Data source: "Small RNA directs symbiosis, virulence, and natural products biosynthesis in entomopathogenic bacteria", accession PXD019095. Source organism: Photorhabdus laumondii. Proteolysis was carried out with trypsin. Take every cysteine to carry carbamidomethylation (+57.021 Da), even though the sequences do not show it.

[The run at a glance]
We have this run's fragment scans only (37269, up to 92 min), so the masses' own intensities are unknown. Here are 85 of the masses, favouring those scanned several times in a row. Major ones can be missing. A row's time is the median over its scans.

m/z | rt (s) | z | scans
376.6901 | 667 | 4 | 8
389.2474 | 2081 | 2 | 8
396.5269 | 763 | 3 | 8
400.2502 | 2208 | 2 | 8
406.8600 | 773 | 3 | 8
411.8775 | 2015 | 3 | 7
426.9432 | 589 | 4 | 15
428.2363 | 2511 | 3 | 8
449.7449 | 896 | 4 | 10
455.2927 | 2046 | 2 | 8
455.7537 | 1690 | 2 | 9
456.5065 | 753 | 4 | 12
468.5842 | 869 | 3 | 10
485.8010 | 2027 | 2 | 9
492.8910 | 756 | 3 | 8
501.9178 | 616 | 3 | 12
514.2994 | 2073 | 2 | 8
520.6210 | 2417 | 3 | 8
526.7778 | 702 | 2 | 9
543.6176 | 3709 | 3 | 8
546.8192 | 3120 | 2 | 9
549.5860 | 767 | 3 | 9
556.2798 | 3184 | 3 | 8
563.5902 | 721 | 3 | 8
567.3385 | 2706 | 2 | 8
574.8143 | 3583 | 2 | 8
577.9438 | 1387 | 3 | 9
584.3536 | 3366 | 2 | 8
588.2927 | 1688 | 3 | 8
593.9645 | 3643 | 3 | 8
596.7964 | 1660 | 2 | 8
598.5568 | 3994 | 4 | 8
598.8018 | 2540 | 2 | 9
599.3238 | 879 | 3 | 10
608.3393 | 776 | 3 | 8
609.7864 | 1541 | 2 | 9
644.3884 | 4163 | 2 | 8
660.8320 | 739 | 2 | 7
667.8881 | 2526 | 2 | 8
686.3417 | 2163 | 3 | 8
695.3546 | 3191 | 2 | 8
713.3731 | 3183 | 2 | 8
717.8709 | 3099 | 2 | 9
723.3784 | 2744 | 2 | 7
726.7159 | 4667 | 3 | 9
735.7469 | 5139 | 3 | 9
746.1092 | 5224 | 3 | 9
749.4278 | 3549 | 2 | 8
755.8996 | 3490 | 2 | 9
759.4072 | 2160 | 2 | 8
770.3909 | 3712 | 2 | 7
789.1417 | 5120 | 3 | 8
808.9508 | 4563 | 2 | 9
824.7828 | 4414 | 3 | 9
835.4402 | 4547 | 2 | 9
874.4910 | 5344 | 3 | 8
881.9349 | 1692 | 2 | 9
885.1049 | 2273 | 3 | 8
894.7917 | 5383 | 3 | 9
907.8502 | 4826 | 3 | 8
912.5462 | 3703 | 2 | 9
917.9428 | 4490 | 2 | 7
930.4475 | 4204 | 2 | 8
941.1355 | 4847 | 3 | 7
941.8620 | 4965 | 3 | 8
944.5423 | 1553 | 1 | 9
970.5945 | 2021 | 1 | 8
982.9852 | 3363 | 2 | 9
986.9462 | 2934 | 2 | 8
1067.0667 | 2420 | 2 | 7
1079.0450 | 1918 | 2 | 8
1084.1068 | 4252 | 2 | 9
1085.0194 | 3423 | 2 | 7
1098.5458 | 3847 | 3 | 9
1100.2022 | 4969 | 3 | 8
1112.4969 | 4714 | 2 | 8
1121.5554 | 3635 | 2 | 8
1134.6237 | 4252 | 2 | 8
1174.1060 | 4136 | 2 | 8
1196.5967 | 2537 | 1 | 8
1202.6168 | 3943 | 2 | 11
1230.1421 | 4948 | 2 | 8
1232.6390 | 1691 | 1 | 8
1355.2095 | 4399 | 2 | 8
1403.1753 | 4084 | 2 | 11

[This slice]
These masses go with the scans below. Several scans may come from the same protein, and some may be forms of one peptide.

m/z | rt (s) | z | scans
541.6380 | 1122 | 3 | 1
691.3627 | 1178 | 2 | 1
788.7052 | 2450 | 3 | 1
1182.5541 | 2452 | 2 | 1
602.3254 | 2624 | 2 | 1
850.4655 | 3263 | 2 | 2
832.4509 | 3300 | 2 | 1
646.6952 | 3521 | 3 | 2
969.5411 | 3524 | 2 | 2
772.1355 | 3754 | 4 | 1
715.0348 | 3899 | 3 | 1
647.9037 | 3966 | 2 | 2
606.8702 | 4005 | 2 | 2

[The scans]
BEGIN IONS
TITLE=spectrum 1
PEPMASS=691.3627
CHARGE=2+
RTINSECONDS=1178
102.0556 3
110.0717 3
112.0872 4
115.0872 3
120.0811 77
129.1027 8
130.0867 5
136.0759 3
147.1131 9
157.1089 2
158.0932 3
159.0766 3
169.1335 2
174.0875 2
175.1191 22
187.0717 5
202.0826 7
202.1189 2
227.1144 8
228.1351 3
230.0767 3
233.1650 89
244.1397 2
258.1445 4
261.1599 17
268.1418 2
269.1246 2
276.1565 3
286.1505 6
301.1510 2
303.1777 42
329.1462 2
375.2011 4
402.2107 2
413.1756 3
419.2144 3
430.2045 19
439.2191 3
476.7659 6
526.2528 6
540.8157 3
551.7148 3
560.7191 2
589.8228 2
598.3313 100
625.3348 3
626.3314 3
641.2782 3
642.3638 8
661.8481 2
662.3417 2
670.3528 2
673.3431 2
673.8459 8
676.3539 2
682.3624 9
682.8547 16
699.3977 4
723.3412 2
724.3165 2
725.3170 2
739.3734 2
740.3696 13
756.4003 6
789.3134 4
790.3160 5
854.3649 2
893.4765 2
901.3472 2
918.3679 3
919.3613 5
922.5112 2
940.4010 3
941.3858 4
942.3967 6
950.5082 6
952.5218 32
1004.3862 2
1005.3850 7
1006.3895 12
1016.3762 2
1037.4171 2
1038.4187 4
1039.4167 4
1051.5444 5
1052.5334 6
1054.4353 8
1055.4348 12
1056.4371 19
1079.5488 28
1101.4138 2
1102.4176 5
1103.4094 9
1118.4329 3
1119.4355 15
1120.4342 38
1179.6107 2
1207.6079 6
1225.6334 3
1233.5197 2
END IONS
Ions assigned: 175.1191: y1 +R, 303.1777: y2 +Q, 642.3638: y5 +PLE, 756.4003: y6 +N, 952.5218: y8 +PV, 476.7659: y8++, 598.3313: y10++ +SR, 187.0717: b2 +GE, 430.2045: b4 +SR, 626.3314: b6 +PV, 740.3696: b7 +N, 419.2144: b8++ +P, 950.5082: b9 +L, 1079.5488: b10 +E, 1207.6079: b11 +Q, 157.1089: y1-H2O, 158.0932: y1-NH3, 286.1505: y2-NH3, 625.3348: y5-NH3, 739.3734: y6-NH3, 589.8228: y10-NH3++, 413.1756: b4-NH3, 723.3412: b7-NH3, 159.0766: a2, 402.2107: a4, 922.5112: a9, 1051.5444: a10, 1179.6107: a11, 682.3624: prec-H2O++, 682.8547: prec-NH3++, 244.1397: internal SR, 102.0556: imm E, 112.0872: imm R-NH3
Leading candidate: GESRPVNPLEQR
Match confidence: firm
Further peaks fit a co-eluting peptide: FINSEM[Oxidation]DSYEK, 2+, precursor 689.80. Ions: 147.1131: y1, 261.1599: b2, 276.1565: y2, 375.2011: b3, 439.2191: y3, 526.2528: y4, 641.2782: y5, 1004.3862: y8, 1118.4329: y9

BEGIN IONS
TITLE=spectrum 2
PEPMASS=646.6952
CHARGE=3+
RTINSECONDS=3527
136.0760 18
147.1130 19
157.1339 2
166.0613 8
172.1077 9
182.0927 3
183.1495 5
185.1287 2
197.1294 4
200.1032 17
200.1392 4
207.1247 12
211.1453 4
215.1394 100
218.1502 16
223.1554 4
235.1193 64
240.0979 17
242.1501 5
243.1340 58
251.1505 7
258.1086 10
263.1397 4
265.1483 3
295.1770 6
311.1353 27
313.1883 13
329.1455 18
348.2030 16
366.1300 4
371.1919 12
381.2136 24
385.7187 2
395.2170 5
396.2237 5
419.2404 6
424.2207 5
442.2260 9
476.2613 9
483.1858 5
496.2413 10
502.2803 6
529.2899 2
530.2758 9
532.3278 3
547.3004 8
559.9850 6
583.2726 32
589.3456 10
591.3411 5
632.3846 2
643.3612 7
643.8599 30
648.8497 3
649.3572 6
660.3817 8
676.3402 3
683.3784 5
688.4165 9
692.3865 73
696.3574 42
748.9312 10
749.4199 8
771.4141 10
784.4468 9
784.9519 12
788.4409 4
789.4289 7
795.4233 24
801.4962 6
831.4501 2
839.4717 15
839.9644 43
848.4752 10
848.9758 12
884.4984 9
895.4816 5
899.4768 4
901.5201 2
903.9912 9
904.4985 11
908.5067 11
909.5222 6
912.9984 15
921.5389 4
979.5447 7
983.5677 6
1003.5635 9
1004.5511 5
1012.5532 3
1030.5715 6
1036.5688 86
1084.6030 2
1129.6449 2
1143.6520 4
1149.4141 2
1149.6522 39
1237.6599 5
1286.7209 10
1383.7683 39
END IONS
Ions assigned: 147.1130: y1 +K, 218.1502: y2 +A, 381.2136: y3 +Y, 496.2413: y4 +D, 583.2726: y5 +S, 696.3574: y6 +L, 795.4233: y7 +V, 908.5067: y8 +L, 979.5447: y9 +A, 1036.5688: y10 +G, 1149.6522: y11 +I, 1286.7209: y12 +H, 643.8599: y12++, 1383.7683: y13 +P, 692.3865: y13++, 748.9312: y14++ +L, 784.4468: y15++ +A, 848.4752: y16++ +Q, 912.9984: y17++ +E, 243.1340: b2 +IE, 371.1919: b3 +Q, 442.2260: b4 +A, 789.4289: b7 +LPH, 395.2170: b7++, 1030.5715: b10 +IGA, 1143.6520: b11 +L, 200.1392: y2-H2O, 683.3784: y13-H2O++, 839.4717: y16-H2O++, 839.9644: y16-NH3++, 903.9912: y17-H2O++, 424.2207: b4-H2O, 771.4141: b7-H2O, 884.4984: b8-H2O, 1012.5532: b10-H2O, 215.1394: a2, 157.1339: internal AL-CO, 172.1077: internal QA-CO, 183.1495: internal LP-CO, 185.1287: internal AL, 200.1032: internal QA, 207.1247: internal PH-CO, 211.1453: internal LP, 223.1554: internal HI-CO, 235.1193: internal PH, 240.0979: internal EQ-H2O, 242.1501: internal IGA, 251.1505: internal HI, 258.1086: internal EQ, 311.1353: internal EQA-H2O, 313.1883: internal QAL, 329.1455: internal EQA, 348.2030: internal LPH, 366.1300: internal SDY, 419.2404: internal ALPH, 476.2613: internal PHIGA, 589.3456: internal PHIGAL, 136.0760: imm Y, 749.4199: y14++ iso1, 784.9519: y15++ iso1, 848.9758: y16++ iso1, 904.4985: y17-H2O++ iso1, 909.5222: y8 iso1
Leading candidate: IEQALPHIGALVLSDYAK
Match confidence: firm

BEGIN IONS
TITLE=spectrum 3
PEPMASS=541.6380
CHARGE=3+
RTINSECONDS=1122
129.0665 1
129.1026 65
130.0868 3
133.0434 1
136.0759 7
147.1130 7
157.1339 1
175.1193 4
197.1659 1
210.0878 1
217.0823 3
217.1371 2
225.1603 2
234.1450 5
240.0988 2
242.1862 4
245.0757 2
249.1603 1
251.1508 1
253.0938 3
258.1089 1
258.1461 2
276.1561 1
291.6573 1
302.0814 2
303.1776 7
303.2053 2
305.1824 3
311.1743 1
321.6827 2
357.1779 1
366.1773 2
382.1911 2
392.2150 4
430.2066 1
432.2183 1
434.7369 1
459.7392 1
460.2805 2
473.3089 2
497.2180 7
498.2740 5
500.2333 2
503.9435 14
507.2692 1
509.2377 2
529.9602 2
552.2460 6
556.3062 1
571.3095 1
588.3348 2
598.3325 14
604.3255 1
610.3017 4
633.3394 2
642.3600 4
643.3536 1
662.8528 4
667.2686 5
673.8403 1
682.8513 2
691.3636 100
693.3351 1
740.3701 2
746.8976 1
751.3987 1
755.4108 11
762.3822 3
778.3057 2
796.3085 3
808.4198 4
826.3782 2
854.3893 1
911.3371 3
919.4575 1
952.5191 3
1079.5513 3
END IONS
Compared with scan 1, this peptide measures about 241.18 Da heavier. Shared peaks include that scan's y1, y2, y5, y8 and y10++.
Ions assigned: 175.1193: y1 +R, 303.1776: y2 +Q, 432.2183: y3 +E, 642.3600: y5 +PL, 321.6827: y5++, 952.5191: y8 +PVN, 598.3325: y10++ +SR, 662.8528: y11++ +E, 691.3636: y12++ +G, 755.4108: y13++ +K, 503.9435: y13+++, 242.1862: b2 +LK, 258.1461: b5++ +GES, 682.8513: y12-NH3++, 746.8976: y13-NH3++, 225.1603: b2-NH3, 217.0823: internal ES, 240.0988: internal EQ-H2O, 258.1089: internal EQ, 311.1743: internal PVN, 430.2066: internal GESR, 643.3536: y5 iso1
Leading candidate: LKGESRPVNPLEQR
Match confidence: firm
Further peaks fit a co-eluting peptide: MLHDITDEDCSASK, 3+, precursor 541.23. Ions: 147.1130: y1, 234.1450: y2, 305.1824: y3, 382.1911: b3, 392.2150: y4, 497.2180: b4, 552.2460: y5, 610.3017: b5, 667.2686: y6, 796.3085: y7, 826.3782: b7, 911.3371: y8

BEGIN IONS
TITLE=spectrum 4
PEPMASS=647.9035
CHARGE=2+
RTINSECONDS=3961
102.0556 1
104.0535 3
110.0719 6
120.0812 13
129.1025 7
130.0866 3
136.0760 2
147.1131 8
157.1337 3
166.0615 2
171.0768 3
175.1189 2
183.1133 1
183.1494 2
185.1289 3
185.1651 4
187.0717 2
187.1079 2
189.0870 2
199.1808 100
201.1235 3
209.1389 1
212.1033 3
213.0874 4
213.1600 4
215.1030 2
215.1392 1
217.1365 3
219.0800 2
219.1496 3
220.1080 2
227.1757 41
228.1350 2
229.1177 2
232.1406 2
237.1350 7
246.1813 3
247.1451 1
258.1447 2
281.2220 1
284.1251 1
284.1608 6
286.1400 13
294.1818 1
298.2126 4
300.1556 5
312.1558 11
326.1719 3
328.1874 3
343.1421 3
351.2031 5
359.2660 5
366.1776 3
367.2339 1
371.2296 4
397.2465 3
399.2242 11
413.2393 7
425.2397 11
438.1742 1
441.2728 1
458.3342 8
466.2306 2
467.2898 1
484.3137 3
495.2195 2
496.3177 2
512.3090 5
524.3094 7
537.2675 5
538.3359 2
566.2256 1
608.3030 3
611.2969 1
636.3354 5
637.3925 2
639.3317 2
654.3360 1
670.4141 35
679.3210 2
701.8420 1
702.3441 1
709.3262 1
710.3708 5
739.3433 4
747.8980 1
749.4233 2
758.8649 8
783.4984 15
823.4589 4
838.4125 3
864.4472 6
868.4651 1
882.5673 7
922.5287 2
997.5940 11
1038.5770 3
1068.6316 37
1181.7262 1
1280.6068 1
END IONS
Ions assigned: 147.1131: y1 +K, 246.1813: y2 +V, 359.2660: y3 +L, 458.3342: y4 +V, 670.4141: y6 +PD, 783.4984: y7 +L, 882.5673: y8 +V, 997.5940: y9 +D, 1068.6316: y10 +A, 1181.7262: y11 +I, 227.1757: b2 +LI, 298.2126: b3 +A, 413.2393: b4 +D, 512.3090: b5 +V, 129.1025: y1-H2O, 130.0866: y1-NH3, 199.1808: a2, 484.3137: a5, 157.1337: internal IA-CO, 185.1289: internal IA, 185.1651: internal VL-CO, 187.0717: internal AD, 187.1079: internal DV-CO, 213.0874: internal PD, 213.1600: internal VL, 215.1030: internal DV, 286.1400: internal ADV, 300.1556: internal IAD, 312.1558: internal PDV, 326.1719: internal LPD, 328.1874: internal DVL, 399.2242: internal IADV, 425.2397: internal DVLP, 524.3094: internal PDVLV
Leading candidate: LIADVLPDVLVK
Match confidence: firm

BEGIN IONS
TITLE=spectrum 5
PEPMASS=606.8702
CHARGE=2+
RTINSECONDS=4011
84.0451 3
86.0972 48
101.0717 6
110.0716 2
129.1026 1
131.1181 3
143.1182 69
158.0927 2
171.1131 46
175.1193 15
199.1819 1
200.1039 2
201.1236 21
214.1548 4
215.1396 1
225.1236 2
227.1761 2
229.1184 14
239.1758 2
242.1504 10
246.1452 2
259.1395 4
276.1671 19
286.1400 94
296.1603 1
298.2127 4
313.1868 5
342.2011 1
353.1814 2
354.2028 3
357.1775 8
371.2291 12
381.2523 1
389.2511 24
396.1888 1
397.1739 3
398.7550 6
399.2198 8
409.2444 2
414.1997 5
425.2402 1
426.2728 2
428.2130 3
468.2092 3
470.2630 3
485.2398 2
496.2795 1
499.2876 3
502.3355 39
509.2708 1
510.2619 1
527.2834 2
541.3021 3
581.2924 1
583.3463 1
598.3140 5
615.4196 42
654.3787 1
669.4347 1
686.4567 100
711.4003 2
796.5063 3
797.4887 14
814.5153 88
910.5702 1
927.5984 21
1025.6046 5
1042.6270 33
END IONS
Ions assigned: 175.1193: y1 +R, 276.1671: y2 +T, 389.2511: y3 +I, 502.3355: y4 +L, 615.4196: y5 +L, 686.4567: y6 +A, 814.5153: y7 +Q, 927.5984: y8 +L, 1042.6270: y9 +D, 171.1131: b2 +GL, 286.1400: b3 +D, 399.2198: b4 +L, 527.2834: b5 +Q, 598.3140: b6 +A, 711.4003: b7 +L, 158.0927: y1-NH3, 259.1395: y2-NH3, 669.4347: y6-NH3, 796.5063: y7-H2O, 797.4887: y7-NH3, 398.7550: y7-H2O++, 910.5702: y8-NH3, 1025.6046: y9-NH3, 509.2708: b5-H2O, 510.2619: b5-NH3, 581.2924: b6-NH3, 143.1182: a2, 371.2291: a4, 499.2876: a5, 199.1819: internal LL-CO, 200.1039: internal QA, 201.1236: internal LD-CO, 214.1548: internal LQ-CO, 215.1396: internal IT, 227.1761: internal LL, 229.1184: internal LD, 242.1504: internal LQ, 298.2127: internal ALL, 313.1868: internal LQA, 342.2011: internal LDL, 357.1775: internal DLQ, 426.2728: internal LQAL, 428.2130: internal DLQA, 470.2630: internal LDLQ, 84.0451: imm Q-NH3, 86.0972: imm L/I, 101.0717: imm Q
Leading candidate: GLDLQALLITR
Match confidence: firm

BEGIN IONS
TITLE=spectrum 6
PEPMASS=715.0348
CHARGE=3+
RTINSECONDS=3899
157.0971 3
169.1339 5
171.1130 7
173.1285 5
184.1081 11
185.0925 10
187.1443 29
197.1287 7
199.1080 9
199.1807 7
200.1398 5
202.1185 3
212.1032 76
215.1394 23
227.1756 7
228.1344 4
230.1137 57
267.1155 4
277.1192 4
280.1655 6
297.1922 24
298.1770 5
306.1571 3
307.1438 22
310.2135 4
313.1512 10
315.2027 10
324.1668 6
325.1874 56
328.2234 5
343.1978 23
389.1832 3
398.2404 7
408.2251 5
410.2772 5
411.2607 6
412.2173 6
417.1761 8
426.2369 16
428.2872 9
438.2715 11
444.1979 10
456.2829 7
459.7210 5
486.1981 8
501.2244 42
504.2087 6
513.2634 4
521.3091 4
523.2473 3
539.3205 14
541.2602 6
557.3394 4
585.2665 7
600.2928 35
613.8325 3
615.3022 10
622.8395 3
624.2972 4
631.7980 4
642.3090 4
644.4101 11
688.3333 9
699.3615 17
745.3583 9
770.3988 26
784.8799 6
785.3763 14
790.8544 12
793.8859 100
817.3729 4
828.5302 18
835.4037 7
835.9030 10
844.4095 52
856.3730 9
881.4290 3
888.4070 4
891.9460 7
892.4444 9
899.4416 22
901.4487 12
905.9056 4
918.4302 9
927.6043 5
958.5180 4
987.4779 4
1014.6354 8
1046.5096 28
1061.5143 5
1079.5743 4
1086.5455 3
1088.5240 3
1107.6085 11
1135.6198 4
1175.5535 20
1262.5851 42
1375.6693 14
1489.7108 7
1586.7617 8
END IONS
Ions assigned: 307.1438: y2 +CK, 444.1979: y3 +H, 501.2244: y4 +G, 600.2928: y5 +V, 699.3615: y6 +V, 770.3988: y7 +A, 899.4416: y8 +E, 1046.5096: y9 +F, 1175.5535: y10 +E, 1262.5851: y11 +S, 631.7980: y11++, 1375.6693: y12 +L, 688.3333: y12++, 1489.7108: y13 +N, 745.3583: y13++, 1586.7617: y14 +P, 793.8859: y14++, 844.4095: y15++ +T, 230.1137: b3 +GAT, 343.1978: b4 +L, 456.2829: b5 +L, 881.4290: y8-H2O, 784.8799: y14-H2O++, 785.3763: y14-NH3++, 835.4037: y15-H2O++, 835.9030: y15-NH3++, 891.9460: y16-H2O++, 892.4444: y16-NH3++, 212.1032: b3-H2O, 325.1874: b4-H2O, 438.2715: b5-H2O, 539.3205: b6-H2O, 1079.5743: b11-H2O, 202.1185: a3, 315.2027: a4, 428.2872: a5, 157.0971: internal VG, 171.1130: internal AV, 187.1443: internal TL-CO, 197.1287: internal TL-H2O, 199.1080: internal TP, 199.1807: internal LL-CO, 200.1398: internal NL-CO, 215.1394: internal TL, 227.1756: internal LL, 228.1344: internal NL, 277.1192: internal EF, 310.2135: internal TLL-H2O, 313.1512: internal TPN, 328.2234: internal TLL, 412.2173: internal PNLS, 426.2369: internal LTPN, 541.2602: internal PNLSE
Leading candidate: GATLLTPNLSEFEAVVGHCK
Match confidence: firm

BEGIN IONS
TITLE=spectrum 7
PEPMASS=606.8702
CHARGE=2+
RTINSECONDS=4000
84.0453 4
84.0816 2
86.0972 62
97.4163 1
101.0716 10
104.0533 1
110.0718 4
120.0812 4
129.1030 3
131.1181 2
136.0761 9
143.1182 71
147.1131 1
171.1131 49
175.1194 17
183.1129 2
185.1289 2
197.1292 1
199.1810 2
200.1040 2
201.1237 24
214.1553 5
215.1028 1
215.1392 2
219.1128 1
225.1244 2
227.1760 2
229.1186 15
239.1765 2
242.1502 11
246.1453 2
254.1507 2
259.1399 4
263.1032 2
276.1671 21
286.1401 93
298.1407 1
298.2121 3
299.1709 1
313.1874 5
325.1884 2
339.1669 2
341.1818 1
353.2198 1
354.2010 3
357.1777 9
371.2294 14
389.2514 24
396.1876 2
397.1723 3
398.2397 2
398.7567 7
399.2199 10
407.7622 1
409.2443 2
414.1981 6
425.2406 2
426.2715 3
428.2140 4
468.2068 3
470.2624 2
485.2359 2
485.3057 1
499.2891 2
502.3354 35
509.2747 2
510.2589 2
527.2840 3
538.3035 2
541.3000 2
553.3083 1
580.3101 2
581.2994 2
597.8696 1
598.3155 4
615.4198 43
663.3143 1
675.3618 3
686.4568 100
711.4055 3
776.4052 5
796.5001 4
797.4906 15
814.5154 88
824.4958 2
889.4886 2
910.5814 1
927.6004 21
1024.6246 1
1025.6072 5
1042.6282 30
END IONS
The same precursor as scan 5 and at about the same time. The peaks in common include that scan's y2, y3, y4, y5, y6, y7, y8 and y9.
Ions assigned: 175.1194: y1 +R, 276.1671: y2 +T, 389.2514: y3 +I, 502.3354: y4 +L, 615.4198: y5 +L, 686.4568: y6 +A, 814.5154: y7 +Q, 407.7622: y7++, 927.6004: y8 +L, 1042.6282: y9 +D, 171.1131: b2 +GL, 286.1401: b3 +D, 399.2199: b4 +L, 527.2840: b5 +Q, 598.3155: b6 +A, 711.4055: b7 +L, 824.4958: b8 +L, 259.1399: y2-NH3, 485.3057: y4-NH3, 796.5001: y7-H2O, 797.4906: y7-NH3, 398.7567: y7-H2O++, 910.5814: y8-NH3, 1024.6246: y9-H2O, 1025.6072: y9-NH3, 509.2747: b5-H2O, 510.2589: b5-NH3, 580.3101: b6-H2O, 581.2994: b6-NH3, 143.1182: a2, 371.2294: a4, 499.2891: a5, 597.8696: prec-H2O++, 185.1289: internal AL, 197.1292: internal IT-H2O, 199.1810: internal LL-CO, 200.1040: internal QA, 201.1237: internal LD-CO, 214.1553: internal LQ-CO, 215.1392: internal IT, 227.1760: internal LL, 229.1186: internal LD, 242.1502: internal LQ, 298.2121: internal ALL, 313.1874: internal LQA, 357.1777: internal DLQ, 426.2715: internal LQAL, 428.2140: internal DLQA, 470.2624: internal LDLQ, 84.0453: imm Q-NH3, 86.0972: imm L/I, 101.0716: imm Q
Leading candidate: GLDLQALLITR
Match confidence: firm

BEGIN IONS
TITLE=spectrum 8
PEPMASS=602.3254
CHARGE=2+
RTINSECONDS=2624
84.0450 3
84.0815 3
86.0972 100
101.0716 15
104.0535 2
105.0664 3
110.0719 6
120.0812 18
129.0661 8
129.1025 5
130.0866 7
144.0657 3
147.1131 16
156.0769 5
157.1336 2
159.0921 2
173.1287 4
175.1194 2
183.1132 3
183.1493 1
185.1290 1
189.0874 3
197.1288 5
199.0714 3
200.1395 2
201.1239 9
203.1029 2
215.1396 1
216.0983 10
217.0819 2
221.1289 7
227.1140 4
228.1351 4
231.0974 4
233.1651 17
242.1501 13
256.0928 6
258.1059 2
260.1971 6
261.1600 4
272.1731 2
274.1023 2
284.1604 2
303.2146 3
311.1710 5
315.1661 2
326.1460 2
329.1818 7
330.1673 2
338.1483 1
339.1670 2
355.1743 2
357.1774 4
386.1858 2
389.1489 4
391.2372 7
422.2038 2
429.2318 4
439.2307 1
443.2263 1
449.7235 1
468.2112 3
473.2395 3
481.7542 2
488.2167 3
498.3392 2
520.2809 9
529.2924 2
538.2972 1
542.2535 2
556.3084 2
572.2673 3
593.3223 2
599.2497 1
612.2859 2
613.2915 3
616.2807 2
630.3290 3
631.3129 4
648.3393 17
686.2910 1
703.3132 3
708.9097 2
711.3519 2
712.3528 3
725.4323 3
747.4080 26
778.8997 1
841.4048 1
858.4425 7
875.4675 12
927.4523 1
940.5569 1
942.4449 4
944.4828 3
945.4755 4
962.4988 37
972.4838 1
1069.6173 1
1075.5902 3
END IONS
Ions assigned: 147.1131: y1 +K, 260.1971: y2 +I, 391.2372: y3 +M, 520.2809: y4 +E, 648.3393: y5 +Q, 747.4080: y6 +V, 875.4675: y7 +Q, 962.4988: y8 +S, 481.7542: y8++, 1075.5902: y9 +L, 538.2972: y9++, 129.0661: b2 +GA, 242.1501: b3 +L, 329.1818: b4 +S, 556.3084: b6 +QV, 129.1025: y1-H2O, 130.0866: y1-NH3, 630.3290: y5-H2O, 631.3129: y5-NH3, 858.4425: y7-NH3, 429.2318: y7-H2O++, 945.4755: y8-NH3, 473.2395: y8-NH3++, 529.2924: y9-H2O++, 311.1710: b4-H2O, 439.2307: b5-H2O, 101.0716: a2, 593.3223: prec-H2O++, 157.1336: internal AL-CO, 173.1287: internal LS-CO, 183.1132: internal LS-H2O, 185.1290: internal AL, 200.1395: internal QV-CO, 201.1239: internal LS, 216.0983: internal SQ, 228.1351: internal QV, 258.1059: internal QE, 315.1661: internal SQV, 339.1670: internal VQE-H2O, 357.1774: internal VQE, 389.1489: internal QEM, 443.2263: internal SQVQ, 488.2167: internal VQEM, 84.0450: imm E-H2O, 84.0815: imm K-NH3, 86.0972: imm L/I, 104.0535: imm M
Leading candidate: GALSQVQEMIK
Match confidence: firm

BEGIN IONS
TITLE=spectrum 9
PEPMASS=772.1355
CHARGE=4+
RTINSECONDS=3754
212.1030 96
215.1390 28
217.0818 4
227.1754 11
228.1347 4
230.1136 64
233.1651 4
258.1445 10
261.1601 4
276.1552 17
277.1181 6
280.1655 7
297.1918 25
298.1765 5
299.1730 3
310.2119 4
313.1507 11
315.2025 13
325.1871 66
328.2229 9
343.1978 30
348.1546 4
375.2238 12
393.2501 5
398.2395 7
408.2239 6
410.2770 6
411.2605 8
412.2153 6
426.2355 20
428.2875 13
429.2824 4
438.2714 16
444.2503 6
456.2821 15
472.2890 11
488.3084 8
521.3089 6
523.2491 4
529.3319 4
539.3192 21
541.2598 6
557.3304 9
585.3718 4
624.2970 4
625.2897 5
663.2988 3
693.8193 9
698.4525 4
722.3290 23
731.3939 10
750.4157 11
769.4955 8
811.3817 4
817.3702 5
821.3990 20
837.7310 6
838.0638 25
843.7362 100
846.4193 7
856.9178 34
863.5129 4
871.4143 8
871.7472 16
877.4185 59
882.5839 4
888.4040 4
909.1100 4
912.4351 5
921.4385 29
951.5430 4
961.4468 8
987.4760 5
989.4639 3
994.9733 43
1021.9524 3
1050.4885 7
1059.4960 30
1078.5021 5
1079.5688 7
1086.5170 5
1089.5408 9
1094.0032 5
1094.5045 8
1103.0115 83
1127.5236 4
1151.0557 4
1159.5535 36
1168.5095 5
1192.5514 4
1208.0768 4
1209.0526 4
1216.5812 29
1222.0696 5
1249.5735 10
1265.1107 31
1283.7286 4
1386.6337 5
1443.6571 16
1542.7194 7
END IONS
Relative to scan 6, the neutral mass is about 942.43 Da heavier. Recurring here: that scan's b3, b4 and b5. Shifted by that mass, divided by the ion's charge: scan 6's y2 to 1249.5735 (y10 here), y3 to 1386.6337 (y11 here), y4 to 1443.6571 (y12 here), y5 to 1542.7194 (y13 here), y11++ to 1103.0115 (y19++ here).
Ions assigned: 276.1552: y2 +EK, 375.2238: y3 +V, 488.3084: y4 +L, 731.3939: y6 +NE, 846.4193: y7 +D, 961.4468: y8 +D, 1089.5408: y9 +K, 1249.5735: y10 +C, 625.2897: y10++, 1386.6337: y11 +H, 693.8193: y11++, 1443.6571: y12 +G, 722.3290: y12++, 1542.7194: y13 +V, 821.3990: y14++ +V, 856.9178: y15++ +A, 921.4385: y16++ +E, 994.9733: y17++ +F, 1059.4960: y18++ +E, 1103.0115: y19++ +S, 1159.5535: y20++ +L, 1216.5812: y21++ +N, 811.3817: y21+++, 1265.1107: y22++ +P, 843.7362: y22+++, 877.4185: y23+++ +T, 230.1136: b3 +GAT, 343.1978: b4 +L, 456.2821: b5 +L, 557.3304: b6 +T, 258.1445: y2-H2O, 912.4351: y16-H2O++, 1050.4885: y18-H2O++, 1094.0032: y19-H2O++, 1094.5045: y19-NH3++, 212.1030: b3-H2O, 325.1871: b4-H2O, 438.2714: b5-H2O, 539.3192: b6-H2O, 750.4157: b8-H2O, 1079.5688: b11-H2O, 315.2025: a4, 428.2875: a5, 529.3319: a6, 215.1390: internal TL, 217.0818: internal SE, 227.1754: internal LL, 228.1347: internal NL, 277.1181: internal EF, 310.2119: internal TLL-H2O, 313.1507: internal TPN, 328.2229: internal TLL, 348.1546: internal FEA, 412.2153: internal PNLS, 426.2355: internal LTPN, 541.2598: internal PNLSE
Leading candidate: GATLLTPNLSEFEAVVGHCKDDNELVEK
Match confidence: firm

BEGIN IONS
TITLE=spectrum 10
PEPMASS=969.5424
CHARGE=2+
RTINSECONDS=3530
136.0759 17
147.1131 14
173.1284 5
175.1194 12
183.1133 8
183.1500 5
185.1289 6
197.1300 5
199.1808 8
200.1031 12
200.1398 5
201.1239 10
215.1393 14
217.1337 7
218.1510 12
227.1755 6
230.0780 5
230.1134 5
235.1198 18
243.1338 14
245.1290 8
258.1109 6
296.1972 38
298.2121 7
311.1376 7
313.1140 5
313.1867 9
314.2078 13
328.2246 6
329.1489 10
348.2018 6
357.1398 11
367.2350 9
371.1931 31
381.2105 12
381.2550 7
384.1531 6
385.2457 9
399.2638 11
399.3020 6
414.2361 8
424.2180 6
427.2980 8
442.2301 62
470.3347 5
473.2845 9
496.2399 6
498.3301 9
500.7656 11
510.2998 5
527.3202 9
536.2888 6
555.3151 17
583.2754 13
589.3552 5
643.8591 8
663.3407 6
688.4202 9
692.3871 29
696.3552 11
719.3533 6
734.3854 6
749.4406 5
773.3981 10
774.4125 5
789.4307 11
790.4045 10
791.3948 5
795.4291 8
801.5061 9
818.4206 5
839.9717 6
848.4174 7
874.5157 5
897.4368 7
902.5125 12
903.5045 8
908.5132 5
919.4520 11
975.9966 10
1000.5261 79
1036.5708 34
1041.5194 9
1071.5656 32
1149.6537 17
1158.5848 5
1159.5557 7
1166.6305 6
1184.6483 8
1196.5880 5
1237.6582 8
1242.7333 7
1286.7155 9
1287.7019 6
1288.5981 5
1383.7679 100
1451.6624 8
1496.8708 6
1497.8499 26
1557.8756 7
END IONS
The same neutral mass as scan 2, at another charge and at about the same time. Recurring here: scan 2's y7, y8, y10, y11, y12, y12++, y13 and y13++.
Ions assigned: 147.1131: y1 +K, 218.1510: y2 +A, 381.2105: y3 +Y, 496.2399: y4 +D, 583.2754: y5 +S, 696.3552: y6 +L, 795.4291: y7 +V, 908.5132: y8 +L, 1036.5708: y10 +GA, 1149.6537: y11 +I, 1286.7155: y12 +H, 643.8591: y12++, 1383.7679: y13 +P, 692.3871: y13++, 1496.8708: y14 +L, 243.1338: b2 +IE, 371.1931: b3 +Q, 442.2301: b4 +A, 555.3151: b5 +L, 789.4307: b7 +PH, 902.5125: b8 +I, 1242.7333: b12, 1557.8756: b15 +LSD, 200.1398: y2-H2O, 201.1239: y2-NH3, 839.9717: y16-NH3++, 424.2180: b4-H2O, 215.1393: a2, 414.2361: a4, 527.3202: a5, 874.5157: a8, 185.1289: internal AL, 200.1031: internal QA, 230.1134: internal EQ-CO, 235.1198: internal PH, 258.1109: internal EQ, 311.1376: internal EQA-H2O, 313.1867: internal QAL, 329.1489: internal EQA, 348.2018: internal LPH, 589.3552: internal PHIGAL, 136.0759: imm Y, 903.5045: b8 iso1, 1287.7019: y12 iso1
Leading candidate: IEQALPHIGALVLSDYAK
Match confidence: firm

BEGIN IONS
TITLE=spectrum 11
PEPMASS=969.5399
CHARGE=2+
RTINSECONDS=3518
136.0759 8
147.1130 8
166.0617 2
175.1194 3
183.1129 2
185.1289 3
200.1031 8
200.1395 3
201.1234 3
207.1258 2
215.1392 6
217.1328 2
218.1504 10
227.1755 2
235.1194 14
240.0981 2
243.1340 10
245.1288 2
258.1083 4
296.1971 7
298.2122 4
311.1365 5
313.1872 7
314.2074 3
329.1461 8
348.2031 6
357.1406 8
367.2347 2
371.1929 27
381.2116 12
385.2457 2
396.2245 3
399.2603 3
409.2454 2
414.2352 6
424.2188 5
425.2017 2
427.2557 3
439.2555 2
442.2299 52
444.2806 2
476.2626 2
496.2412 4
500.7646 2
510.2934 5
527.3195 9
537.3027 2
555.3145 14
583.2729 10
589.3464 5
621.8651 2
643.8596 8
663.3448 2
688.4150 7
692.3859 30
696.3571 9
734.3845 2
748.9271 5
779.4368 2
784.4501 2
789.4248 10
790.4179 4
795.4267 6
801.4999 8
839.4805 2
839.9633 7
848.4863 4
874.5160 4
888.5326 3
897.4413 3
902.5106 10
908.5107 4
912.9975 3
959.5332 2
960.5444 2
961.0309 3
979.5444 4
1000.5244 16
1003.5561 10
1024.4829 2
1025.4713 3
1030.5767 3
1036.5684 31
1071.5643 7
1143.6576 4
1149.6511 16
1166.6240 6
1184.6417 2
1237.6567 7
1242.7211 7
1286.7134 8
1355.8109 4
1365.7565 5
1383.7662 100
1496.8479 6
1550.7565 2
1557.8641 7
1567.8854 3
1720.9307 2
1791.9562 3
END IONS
The same neutral mass as scan 2, in a different charge state and at about the same time. The peaks in common include that scan's y11, y12, y12++, y13, y13++, y14++, y15++ and y17++.
Ions assigned: 147.1130: y1 +K, 218.1504: y2 +A, 381.2116: y3 +Y, 496.2412: y4 +D, 583.2729: y5 +S, 696.3571: y6 +L, 795.4267: y7 +V, 908.5107: y8 +L, 979.5444: y9 +A, 1036.5684: y10 +G, 1149.6511: y11 +I, 1286.7134: y12 +H, 643.8596: y12++, 1383.7662: y13 +P, 692.3859: y13++, 1496.8479: y14 +L, 748.9271: y14++, 1567.8854: y15 +A, 784.4501: y15++, 912.9975: y17++ +EQ, 243.1340: b2 +IE, 371.1929: b3 +Q, 442.2299: b4 +A, 555.3145: b5 +L, 789.4248: b7 +PH, 902.5106: b8 +I, 959.5332: b9 +G, 1030.5767: b10 +A, 1143.6576: b11 +L, 1242.7211: b12 +V, 621.8651: b12++, 1355.8109: b13 +L, 1557.8641: b15 +SD, 779.4368: b15++, 1720.9307: b16 +Y, 1791.9562: b17 +A, 200.1395: y2-H2O, 201.1234: y2-NH3, 1365.7565: y13-H2O, 839.9633: y16-NH3++, 424.2188: b4-H2O, 425.2017: b4-NH3, 537.3027: b5-H2O, 215.1392: a2, 414.2352: a4, 527.3195: a5, 874.5160: a8, 961.0309: prec-NH3++, 185.1289: internal AL, 200.1031: internal QA, 207.1258: internal PH-CO, 235.1194: internal PH, 240.0981: internal EQ-H2O, 258.1083: internal EQ, 311.1365: internal EQA-H2O, 313.1872: internal QAL, 329.1461: internal EQA, 348.2031: internal LPH, 476.2626: internal PHIGA, 589.3464: internal PHIGAL, 136.0759: imm Y, 790.4179: b7 iso1, 960.5444: b9 iso1
Leading candidate: IEQALPHIGALVLSDYAK
Match confidence: firm

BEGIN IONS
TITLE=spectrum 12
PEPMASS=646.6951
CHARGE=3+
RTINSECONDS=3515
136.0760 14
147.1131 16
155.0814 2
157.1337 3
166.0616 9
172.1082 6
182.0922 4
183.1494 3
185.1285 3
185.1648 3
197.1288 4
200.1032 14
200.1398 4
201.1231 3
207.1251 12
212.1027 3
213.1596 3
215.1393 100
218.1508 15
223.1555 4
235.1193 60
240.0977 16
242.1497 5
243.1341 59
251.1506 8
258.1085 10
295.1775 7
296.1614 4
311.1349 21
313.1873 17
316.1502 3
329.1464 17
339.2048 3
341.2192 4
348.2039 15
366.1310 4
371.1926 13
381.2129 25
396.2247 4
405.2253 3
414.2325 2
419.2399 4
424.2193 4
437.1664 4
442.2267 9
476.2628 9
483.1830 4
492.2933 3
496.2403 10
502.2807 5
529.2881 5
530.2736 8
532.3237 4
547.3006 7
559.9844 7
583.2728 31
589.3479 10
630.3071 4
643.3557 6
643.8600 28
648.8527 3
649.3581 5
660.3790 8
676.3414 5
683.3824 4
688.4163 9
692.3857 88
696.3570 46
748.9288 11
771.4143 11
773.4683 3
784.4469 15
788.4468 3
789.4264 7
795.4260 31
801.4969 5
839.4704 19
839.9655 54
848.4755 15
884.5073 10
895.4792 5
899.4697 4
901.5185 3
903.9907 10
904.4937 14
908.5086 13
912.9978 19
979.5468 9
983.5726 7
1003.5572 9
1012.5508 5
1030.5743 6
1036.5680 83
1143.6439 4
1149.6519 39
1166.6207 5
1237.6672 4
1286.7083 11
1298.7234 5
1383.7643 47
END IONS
The same precursor as scan 2 and at about the same time. The peaks in common include scan 2's y12, y12++, y13, y13++, y14++, y15++, y16++ and y17++.
Ions assigned: 147.1131: y1 +K, 218.1508: y2 +A, 381.2129: y3 +Y, 496.2403: y4 +D, 583.2728: y5 +S, 696.3570: y6 +L, 795.4260: y7 +V, 908.5086: y8 +L, 979.5468: y9 +A, 1036.5680: y10 +G, 1149.6519: y11 +I, 1286.7083: y12 +H, 643.8600: y12++, 1383.7643: y13 +P, 692.3857: y13++, 748.9288: y14++ +L, 784.4469: y15++ +A, 848.4755: y16++ +Q, 912.9978: y17++ +E, 243.1341: b2 +IE, 371.1926: b3 +Q, 442.2267: b4 +A, 789.4264: b7 +LPH, 1030.5743: b10 +IGA, 1143.6439: b11 +L, 200.1398: y2-H2O, 201.1231: y2-NH3, 683.3824: y13-H2O++, 839.4704: y16-H2O++, 839.9655: y16-NH3++, 903.9907: y17-H2O++, 424.2193: b4-H2O, 771.4143: b7-H2O, 884.5073: b8-H2O, 1012.5508: b10-H2O, 215.1393: a2, 414.2325: a4, 157.1337: internal AL-CO, 172.1082: internal QA-CO, 185.1285: internal AL, 185.1648: internal LV-CO, 200.1032: internal QA, 207.1251: internal PH-CO, 213.1596: internal LV, 223.1555: internal HI-CO, 235.1193: internal PH, 240.0977: internal EQ-H2O, 242.1497: internal IGA, 251.1506: internal HI, 258.1085: internal EQ, 311.1349: internal EQA-H2O, 313.1873: internal QAL, 316.1502: internal LSD, 329.1464: internal EQA, 341.2192: internal GALV, 348.2039: internal LPH, 366.1310: internal SDY, 405.2253: internal PHIG, 419.2399: internal ALPH, 437.1664: internal SDYA, 476.2628: internal PHIGA, 589.3479: internal PHIGAL, 136.0760: imm Y, 904.4937: y17-H2O++ iso1
Leading candidate: IEQALPHIGALVLSDYAK
Match confidence: firm

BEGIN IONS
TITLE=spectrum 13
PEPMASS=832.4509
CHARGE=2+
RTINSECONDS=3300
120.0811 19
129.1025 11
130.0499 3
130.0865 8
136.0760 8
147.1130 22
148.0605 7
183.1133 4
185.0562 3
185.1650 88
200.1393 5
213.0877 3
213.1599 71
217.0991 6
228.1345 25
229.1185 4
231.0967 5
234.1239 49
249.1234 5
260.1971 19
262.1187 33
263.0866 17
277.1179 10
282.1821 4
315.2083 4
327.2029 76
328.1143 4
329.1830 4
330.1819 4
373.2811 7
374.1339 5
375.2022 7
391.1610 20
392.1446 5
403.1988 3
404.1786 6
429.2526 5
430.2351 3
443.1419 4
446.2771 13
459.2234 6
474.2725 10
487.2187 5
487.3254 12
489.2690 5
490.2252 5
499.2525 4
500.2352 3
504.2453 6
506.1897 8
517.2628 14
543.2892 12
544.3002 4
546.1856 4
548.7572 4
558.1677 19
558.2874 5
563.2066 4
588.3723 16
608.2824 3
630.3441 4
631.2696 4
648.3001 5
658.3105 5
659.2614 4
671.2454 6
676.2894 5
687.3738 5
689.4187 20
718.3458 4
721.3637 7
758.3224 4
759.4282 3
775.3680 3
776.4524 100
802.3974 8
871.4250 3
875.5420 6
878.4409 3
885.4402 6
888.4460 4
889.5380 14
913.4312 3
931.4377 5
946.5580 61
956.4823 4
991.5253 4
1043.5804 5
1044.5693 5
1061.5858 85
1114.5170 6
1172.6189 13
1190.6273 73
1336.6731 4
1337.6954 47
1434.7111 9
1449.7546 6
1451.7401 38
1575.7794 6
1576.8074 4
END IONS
Ions assigned: 147.1130: y1 +K, 260.1971: y2 +I, 373.2811: y3 +I, 487.3254: y4 +N, 588.3723: y5 +T, 689.4187: y6 +T, 776.4524: y7 +S, 889.5380: y8 +I, 946.5580: y9 +G, 1061.5858: y10 +D, 1190.6273: y11 +E, 1337.6954: y12 +F, 1451.7401: y13 +N, 213.1599: b2 +VL, 327.2029: b3 +N, 474.2725: b4 +F, 718.3458: b6 +ED, 775.3680: b7 +G, 888.4460: b8 +I, 129.1025: y1-H2O, 130.0865: y1-NH3, 759.4282: y7-NH3, 1043.5804: y10-H2O, 1172.6189: y11-H2O, 1434.7111: y13-NH3, 871.4250: b8-NH3, 185.1650: a2, 446.2771: a4, 200.1393: internal LN-CO, 228.1345: internal LN, 234.1239: internal NF-CO, 249.1234: internal FE-CO, 262.1187: internal NF, 277.1179: internal FE, 329.1830: internal TNI, 374.1339: internal FED-H2O, 375.2022: internal LNF, 391.1610: internal NFE, 392.1446: internal FED, 404.1786: internal STTN, 430.2351: internal TTNI, 504.2453: internal LNFE, 506.1897: internal NFED, 120.0811: imm F, 1044.5693: y10-H2O iso1
Leading candidate: VLNFEDGISTTNIIK
Match confidence: firm

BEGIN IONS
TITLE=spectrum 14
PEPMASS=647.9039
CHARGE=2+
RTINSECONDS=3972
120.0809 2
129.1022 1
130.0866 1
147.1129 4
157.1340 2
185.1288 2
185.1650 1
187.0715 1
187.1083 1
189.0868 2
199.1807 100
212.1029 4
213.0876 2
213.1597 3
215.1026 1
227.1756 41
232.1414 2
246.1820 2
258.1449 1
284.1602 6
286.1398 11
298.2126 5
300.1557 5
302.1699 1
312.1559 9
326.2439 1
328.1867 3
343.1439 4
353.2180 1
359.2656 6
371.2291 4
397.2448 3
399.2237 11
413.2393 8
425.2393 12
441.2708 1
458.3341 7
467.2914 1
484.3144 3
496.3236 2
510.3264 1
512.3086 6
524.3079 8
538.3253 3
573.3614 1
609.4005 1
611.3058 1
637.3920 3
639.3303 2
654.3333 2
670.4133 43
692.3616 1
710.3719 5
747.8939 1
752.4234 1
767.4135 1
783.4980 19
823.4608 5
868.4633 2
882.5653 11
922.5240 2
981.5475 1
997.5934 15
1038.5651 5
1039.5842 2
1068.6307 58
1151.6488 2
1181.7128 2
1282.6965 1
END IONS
The same precursor as scan 4 and at about the same time. Shared peaks include that scan's y3, y4, y6, y7, y8, y9, y10 and y11.
Ions assigned: 147.1129: y1 +K, 246.1820: y2 +V, 359.2656: y3 +L, 458.3341: y4 +V, 573.3614: y5 +D, 670.4133: y6 +P, 783.4980: y7 +L, 882.5653: y8 +V, 997.5934: y9 +D, 1068.6307: y10 +A, 1181.7128: y11 +I, 227.1756: b2 +LI, 298.2126: b3 +A, 413.2393: b4 +D, 512.3086: b5 +V, 129.1022: y1-H2O, 130.0866: y1-NH3, 199.1807: a2, 484.3144: a5, 157.1340: internal IA-CO, 185.1288: internal IA, 185.1650: internal VL-CO, 187.0715: internal AD, 187.1083: internal DV-CO, 213.0876: internal PD, 213.1597: internal VL, 215.1026: internal DV, 286.1398: internal ADV, 300.1557: internal IAD, 312.1559: internal PDV, 328.1867: internal DVL, 399.2237: internal IADV, 425.2393: internal DVLP, 524.3079: internal PDVLV
Leading candidate: LIADVLPDVLVK
Match confidence: firm

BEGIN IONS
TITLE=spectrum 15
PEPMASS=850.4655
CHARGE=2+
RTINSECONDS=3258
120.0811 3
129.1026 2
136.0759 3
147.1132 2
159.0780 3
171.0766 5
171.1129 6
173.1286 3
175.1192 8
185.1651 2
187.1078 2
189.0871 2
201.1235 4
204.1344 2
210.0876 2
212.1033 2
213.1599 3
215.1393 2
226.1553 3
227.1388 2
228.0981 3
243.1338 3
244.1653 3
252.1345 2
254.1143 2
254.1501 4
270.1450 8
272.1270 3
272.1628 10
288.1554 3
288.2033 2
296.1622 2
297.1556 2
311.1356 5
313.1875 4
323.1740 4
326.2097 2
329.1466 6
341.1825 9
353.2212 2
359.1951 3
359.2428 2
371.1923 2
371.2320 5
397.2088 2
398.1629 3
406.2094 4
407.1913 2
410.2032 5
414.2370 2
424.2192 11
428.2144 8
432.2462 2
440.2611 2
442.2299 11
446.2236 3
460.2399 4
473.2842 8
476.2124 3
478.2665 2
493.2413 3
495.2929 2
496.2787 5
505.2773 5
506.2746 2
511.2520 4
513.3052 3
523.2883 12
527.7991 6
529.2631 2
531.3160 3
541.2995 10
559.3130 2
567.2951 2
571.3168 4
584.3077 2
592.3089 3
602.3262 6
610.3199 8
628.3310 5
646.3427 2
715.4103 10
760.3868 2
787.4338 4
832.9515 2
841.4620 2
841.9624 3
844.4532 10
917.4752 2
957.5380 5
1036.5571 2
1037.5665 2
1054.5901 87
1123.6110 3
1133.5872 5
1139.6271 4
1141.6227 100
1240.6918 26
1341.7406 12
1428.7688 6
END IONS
Ions assigned: 175.1192: y1 +R, 288.2033: y2 +I, 359.2428: y3 +A, 473.2842: y4 +N, 602.3262: y5 +E, 715.4103: y6 +L, 844.4532: y7 +E, 957.5380: y8 +I, 1054.5901: y9 +P, 527.7991: y9++, 1141.6227: y10 +S, 571.3168: y10++, 1240.6918: y11 +V, 1428.7688: y13 +ST, 171.1129: b2 +LG, 272.1628: b3 +T, 359.1951: b4 +S, 460.2399: b5 +T, 559.3130: b6 +V, 646.3427: b7 +S, 1037.5665: y9-NH3, 1123.6110: y10-H2O, 254.1501: b3-H2O, 341.1825: b4-H2O, 442.2299: b5-H2O, 541.2995: b6-H2O, 628.3310: b7-H2O, 244.1653: a3, 432.2462: a5, 531.3160: a6, 841.4620: prec-H2O++, 159.0780: internal GT, 171.0766: internal TS-H2O, 173.1286: internal TV-CO, 187.1078: internal VS, 189.0871: internal TS, 201.1235: internal TV, 215.1393: internal IE-CO, 243.1338: internal IE, 270.1450: internal STV-H2O, 288.1554: internal STV, 428.2144: internal LENA, 841.9624: prec-H2O++ iso1
Leading candidate: LGTSTVSPIELENAIR
Match confidence: firm

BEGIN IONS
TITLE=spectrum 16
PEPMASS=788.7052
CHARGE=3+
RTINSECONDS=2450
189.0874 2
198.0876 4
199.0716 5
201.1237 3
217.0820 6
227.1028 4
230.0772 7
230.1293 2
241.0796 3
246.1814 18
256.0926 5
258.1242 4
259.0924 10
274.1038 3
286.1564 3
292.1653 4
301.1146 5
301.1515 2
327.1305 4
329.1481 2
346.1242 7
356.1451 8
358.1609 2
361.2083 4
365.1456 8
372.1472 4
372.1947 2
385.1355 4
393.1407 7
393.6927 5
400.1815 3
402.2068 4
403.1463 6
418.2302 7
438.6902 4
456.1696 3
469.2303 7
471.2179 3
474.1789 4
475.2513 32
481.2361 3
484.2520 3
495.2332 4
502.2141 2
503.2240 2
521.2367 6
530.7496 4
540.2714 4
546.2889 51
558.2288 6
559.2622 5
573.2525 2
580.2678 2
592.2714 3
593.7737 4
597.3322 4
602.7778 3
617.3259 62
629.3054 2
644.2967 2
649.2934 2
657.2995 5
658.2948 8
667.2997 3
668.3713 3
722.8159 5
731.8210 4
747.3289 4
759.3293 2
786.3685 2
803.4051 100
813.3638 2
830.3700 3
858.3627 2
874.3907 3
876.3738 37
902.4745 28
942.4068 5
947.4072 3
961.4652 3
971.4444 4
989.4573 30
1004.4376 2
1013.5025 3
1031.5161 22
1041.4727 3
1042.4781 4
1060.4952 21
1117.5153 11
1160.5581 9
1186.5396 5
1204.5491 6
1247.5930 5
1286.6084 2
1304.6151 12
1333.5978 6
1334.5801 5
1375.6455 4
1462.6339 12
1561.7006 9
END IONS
Ions assigned: 246.1814: y2 +VK, 361.2083: y3 +D, 418.2302: y4 +G, 475.2513: y5 +G, 546.2889: y6 +A, 617.3259: y7 +A, 803.4051: y8 +W, 402.2068: y8++, 902.4745: y9 +V, 1031.5161: y10 +E, 1160.5581: y11 +E, 1247.5930: y12 +S, 1304.6151: y13 +G, 1375.6455: y14 +A, 230.0772: b3 +GGD, 393.1407: b4 +Y, 521.2367: b5 +K, 747.3289: b7 +PE, 876.3738: b8 +E, 438.6902: b8++, 989.4573: b9 +I, 495.2332: b9++, 1060.4952: b10 +A, 530.7496: b10++, 1117.5153: b11 +G, 559.2622: b11++, 1204.5491: b12 +S, 602.7778: b12++, 1333.5978: b13 +E, 667.2997: b13++, 1462.6339: b14 +E, 731.8210: b14++, 1561.7006: b15 +V, 874.3907: b16++ +W, 393.6927: y8-NH3++, 1013.5025: y10-H2O, 1286.6084: y13-H2O, 644.2967: y13-NH3++, 503.2240: b5-H2O, 858.3627: b8-H2O, 971.4444: b9-H2O, 1042.4781: b10-H2O, 1186.5396: b12-H2O, 593.7737: b12-H2O++, 658.2948: b13-H2O++, 722.8159: b14-H2O++, 365.1456: a4, 961.4652: a9, 189.0874: internal SE-CO, 199.0716: internal SE-H2O, 217.0820: internal SE, 227.1028: internal PE, 230.1293: internal WA-CO, 241.0796: internal EE-H2O, 256.0926: internal GSE-H2O, 258.1242: internal WA, 259.0924: internal EE, 274.1038: internal GSE, 286.1564: internal VW, 292.1653: internal YK, 301.1146: internal AGGD, 329.1481: internal GGDV, 346.1242: internal SEE, 356.1451: internal PEE, 358.1609: internal EEV, 403.1463: internal GSEE, 469.2303: internal PEEI, 540.2714: internal PEEIA, 1334.5801: b13 iso1
Leading candidate: GGDYKPEEIAGSEEVWAAGGDVK
Match confidence: firm

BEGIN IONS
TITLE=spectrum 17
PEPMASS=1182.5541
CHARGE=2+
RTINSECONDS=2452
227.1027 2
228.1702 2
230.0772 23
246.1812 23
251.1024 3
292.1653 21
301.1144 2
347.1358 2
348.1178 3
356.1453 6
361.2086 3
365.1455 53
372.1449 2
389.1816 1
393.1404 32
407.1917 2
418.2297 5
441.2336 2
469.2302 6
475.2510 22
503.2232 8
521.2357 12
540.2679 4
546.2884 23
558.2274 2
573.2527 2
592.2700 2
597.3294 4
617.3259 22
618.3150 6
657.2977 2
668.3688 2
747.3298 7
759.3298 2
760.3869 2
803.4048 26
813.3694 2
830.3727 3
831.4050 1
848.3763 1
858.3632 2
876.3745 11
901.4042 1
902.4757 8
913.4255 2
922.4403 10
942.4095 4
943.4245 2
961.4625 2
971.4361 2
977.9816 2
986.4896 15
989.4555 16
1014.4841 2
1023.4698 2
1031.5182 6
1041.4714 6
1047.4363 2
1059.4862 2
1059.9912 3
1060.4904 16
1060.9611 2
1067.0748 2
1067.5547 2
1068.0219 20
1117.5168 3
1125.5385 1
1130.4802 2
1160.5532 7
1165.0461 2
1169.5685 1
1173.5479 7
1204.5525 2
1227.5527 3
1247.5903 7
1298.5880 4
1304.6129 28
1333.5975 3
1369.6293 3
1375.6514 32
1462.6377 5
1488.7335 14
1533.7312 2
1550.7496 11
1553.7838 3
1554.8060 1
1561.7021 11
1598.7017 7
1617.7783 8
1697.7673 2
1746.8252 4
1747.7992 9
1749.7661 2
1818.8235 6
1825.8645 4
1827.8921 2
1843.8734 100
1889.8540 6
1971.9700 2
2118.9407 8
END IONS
The same neutral mass as scan 16, in a different charge state and at about the same time. Shared peaks include that scan's y7, y8, y9, y10, y11, y12, y13 and y14.
Ions assigned: 246.1812: y2 +VK, 361.2086: y3 +D, 418.2297: y4 +G, 475.2510: y5 +G, 546.2884: y6 +A, 617.3259: y7 +A, 803.4048: y8 +W, 902.4757: y9 +V, 1031.5182: y10 +E, 1160.5532: y11 +E, 1247.5903: y12 +S, 1304.6129: y13 +G, 1375.6514: y14 +A, 1488.7335: y15 +I, 1617.7783: y16 +E, 1746.8252: y17 +E, 1843.8734: y18 +P, 922.4403: y18++, 1971.9700: y19 +K, 986.4896: y19++, 1068.0219: y20++ +Y, 1125.5385: y21++ +D, 230.0772: b3 +GGD, 393.1404: b4 +Y, 521.2357: b5 +K, 747.3298: b7 +PE, 876.3745: b8 +E, 989.4555: b9 +I, 1060.4904: b10 +A, 1117.5168: b11 +G, 1204.5525: b12 +S, 1333.5975: b13 +E, 1462.6377: b14 +E, 1561.7021: b15 +V, 1818.8235: b17 +WA, 1889.8540: b18 +A, 2118.9407: b21 +GGD, 228.1702: y2-H2O, 1014.4841: y10-NH3, 1825.8645: y18-H2O, 977.9816: y19-NH3++, 503.2232: b5-H2O, 858.3632: b8-H2O, 901.4042: b17-NH3++, 365.1455: a4, 848.3763: a8, 961.4625: a9, 1173.5479: prec-H2O++, 227.1027: internal PE, 292.1653: internal YK, 301.1144: internal AGGD, 356.1453: internal PEE, 407.1917: internal DYK, 469.2302: internal PEEI, 540.2679: internal PEEIA
Leading candidate: GGDYKPEEIAGSEEVWAAGGDVK
Match confidence: firm

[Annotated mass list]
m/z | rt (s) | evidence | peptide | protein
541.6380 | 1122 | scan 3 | LKGESRPVNPLEQR | hldE
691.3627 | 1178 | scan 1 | GESRPVNPLEQR | hldE
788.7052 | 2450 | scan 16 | GGDYKPEEIAGSEEVWAAGGDVK | hldE
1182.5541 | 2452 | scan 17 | GGDYKPEEIAGSEEVWAAGGDVK | hldE
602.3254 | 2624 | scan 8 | GALSQVQEMIK | hldE
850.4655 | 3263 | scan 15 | LGTSTVSPIELENAIR | hldE
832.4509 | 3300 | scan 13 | VLNFEDGISTTNIIK | hldE
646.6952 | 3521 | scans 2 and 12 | IEQALPHIGALVLSDYAK | hldE
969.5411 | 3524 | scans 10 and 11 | IEQALPHIGALVLSDYAK | hldE
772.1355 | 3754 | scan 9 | GATLLTPNLSEFEAVVGHCKDDNELVEK | hldE
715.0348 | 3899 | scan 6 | GATLLTPNLSEFEAVVGHCK | hldE
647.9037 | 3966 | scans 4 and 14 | LIADVLPDVLVK | hldE
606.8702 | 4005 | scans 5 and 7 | GLDLQALLITR | hldE

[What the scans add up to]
- Scans 1, 2, 3, 4, 5, 6, 7, 8, 9, 10, 11, 12, 13, 14, 15, 16 and 17: 11 peptides of Bifunctional protein HldE (hldE, Q7N0C3). These scans cover residues 137-165, 188-215, 222-232, 298-313, 383-396 and 420-469 of its 474 residues.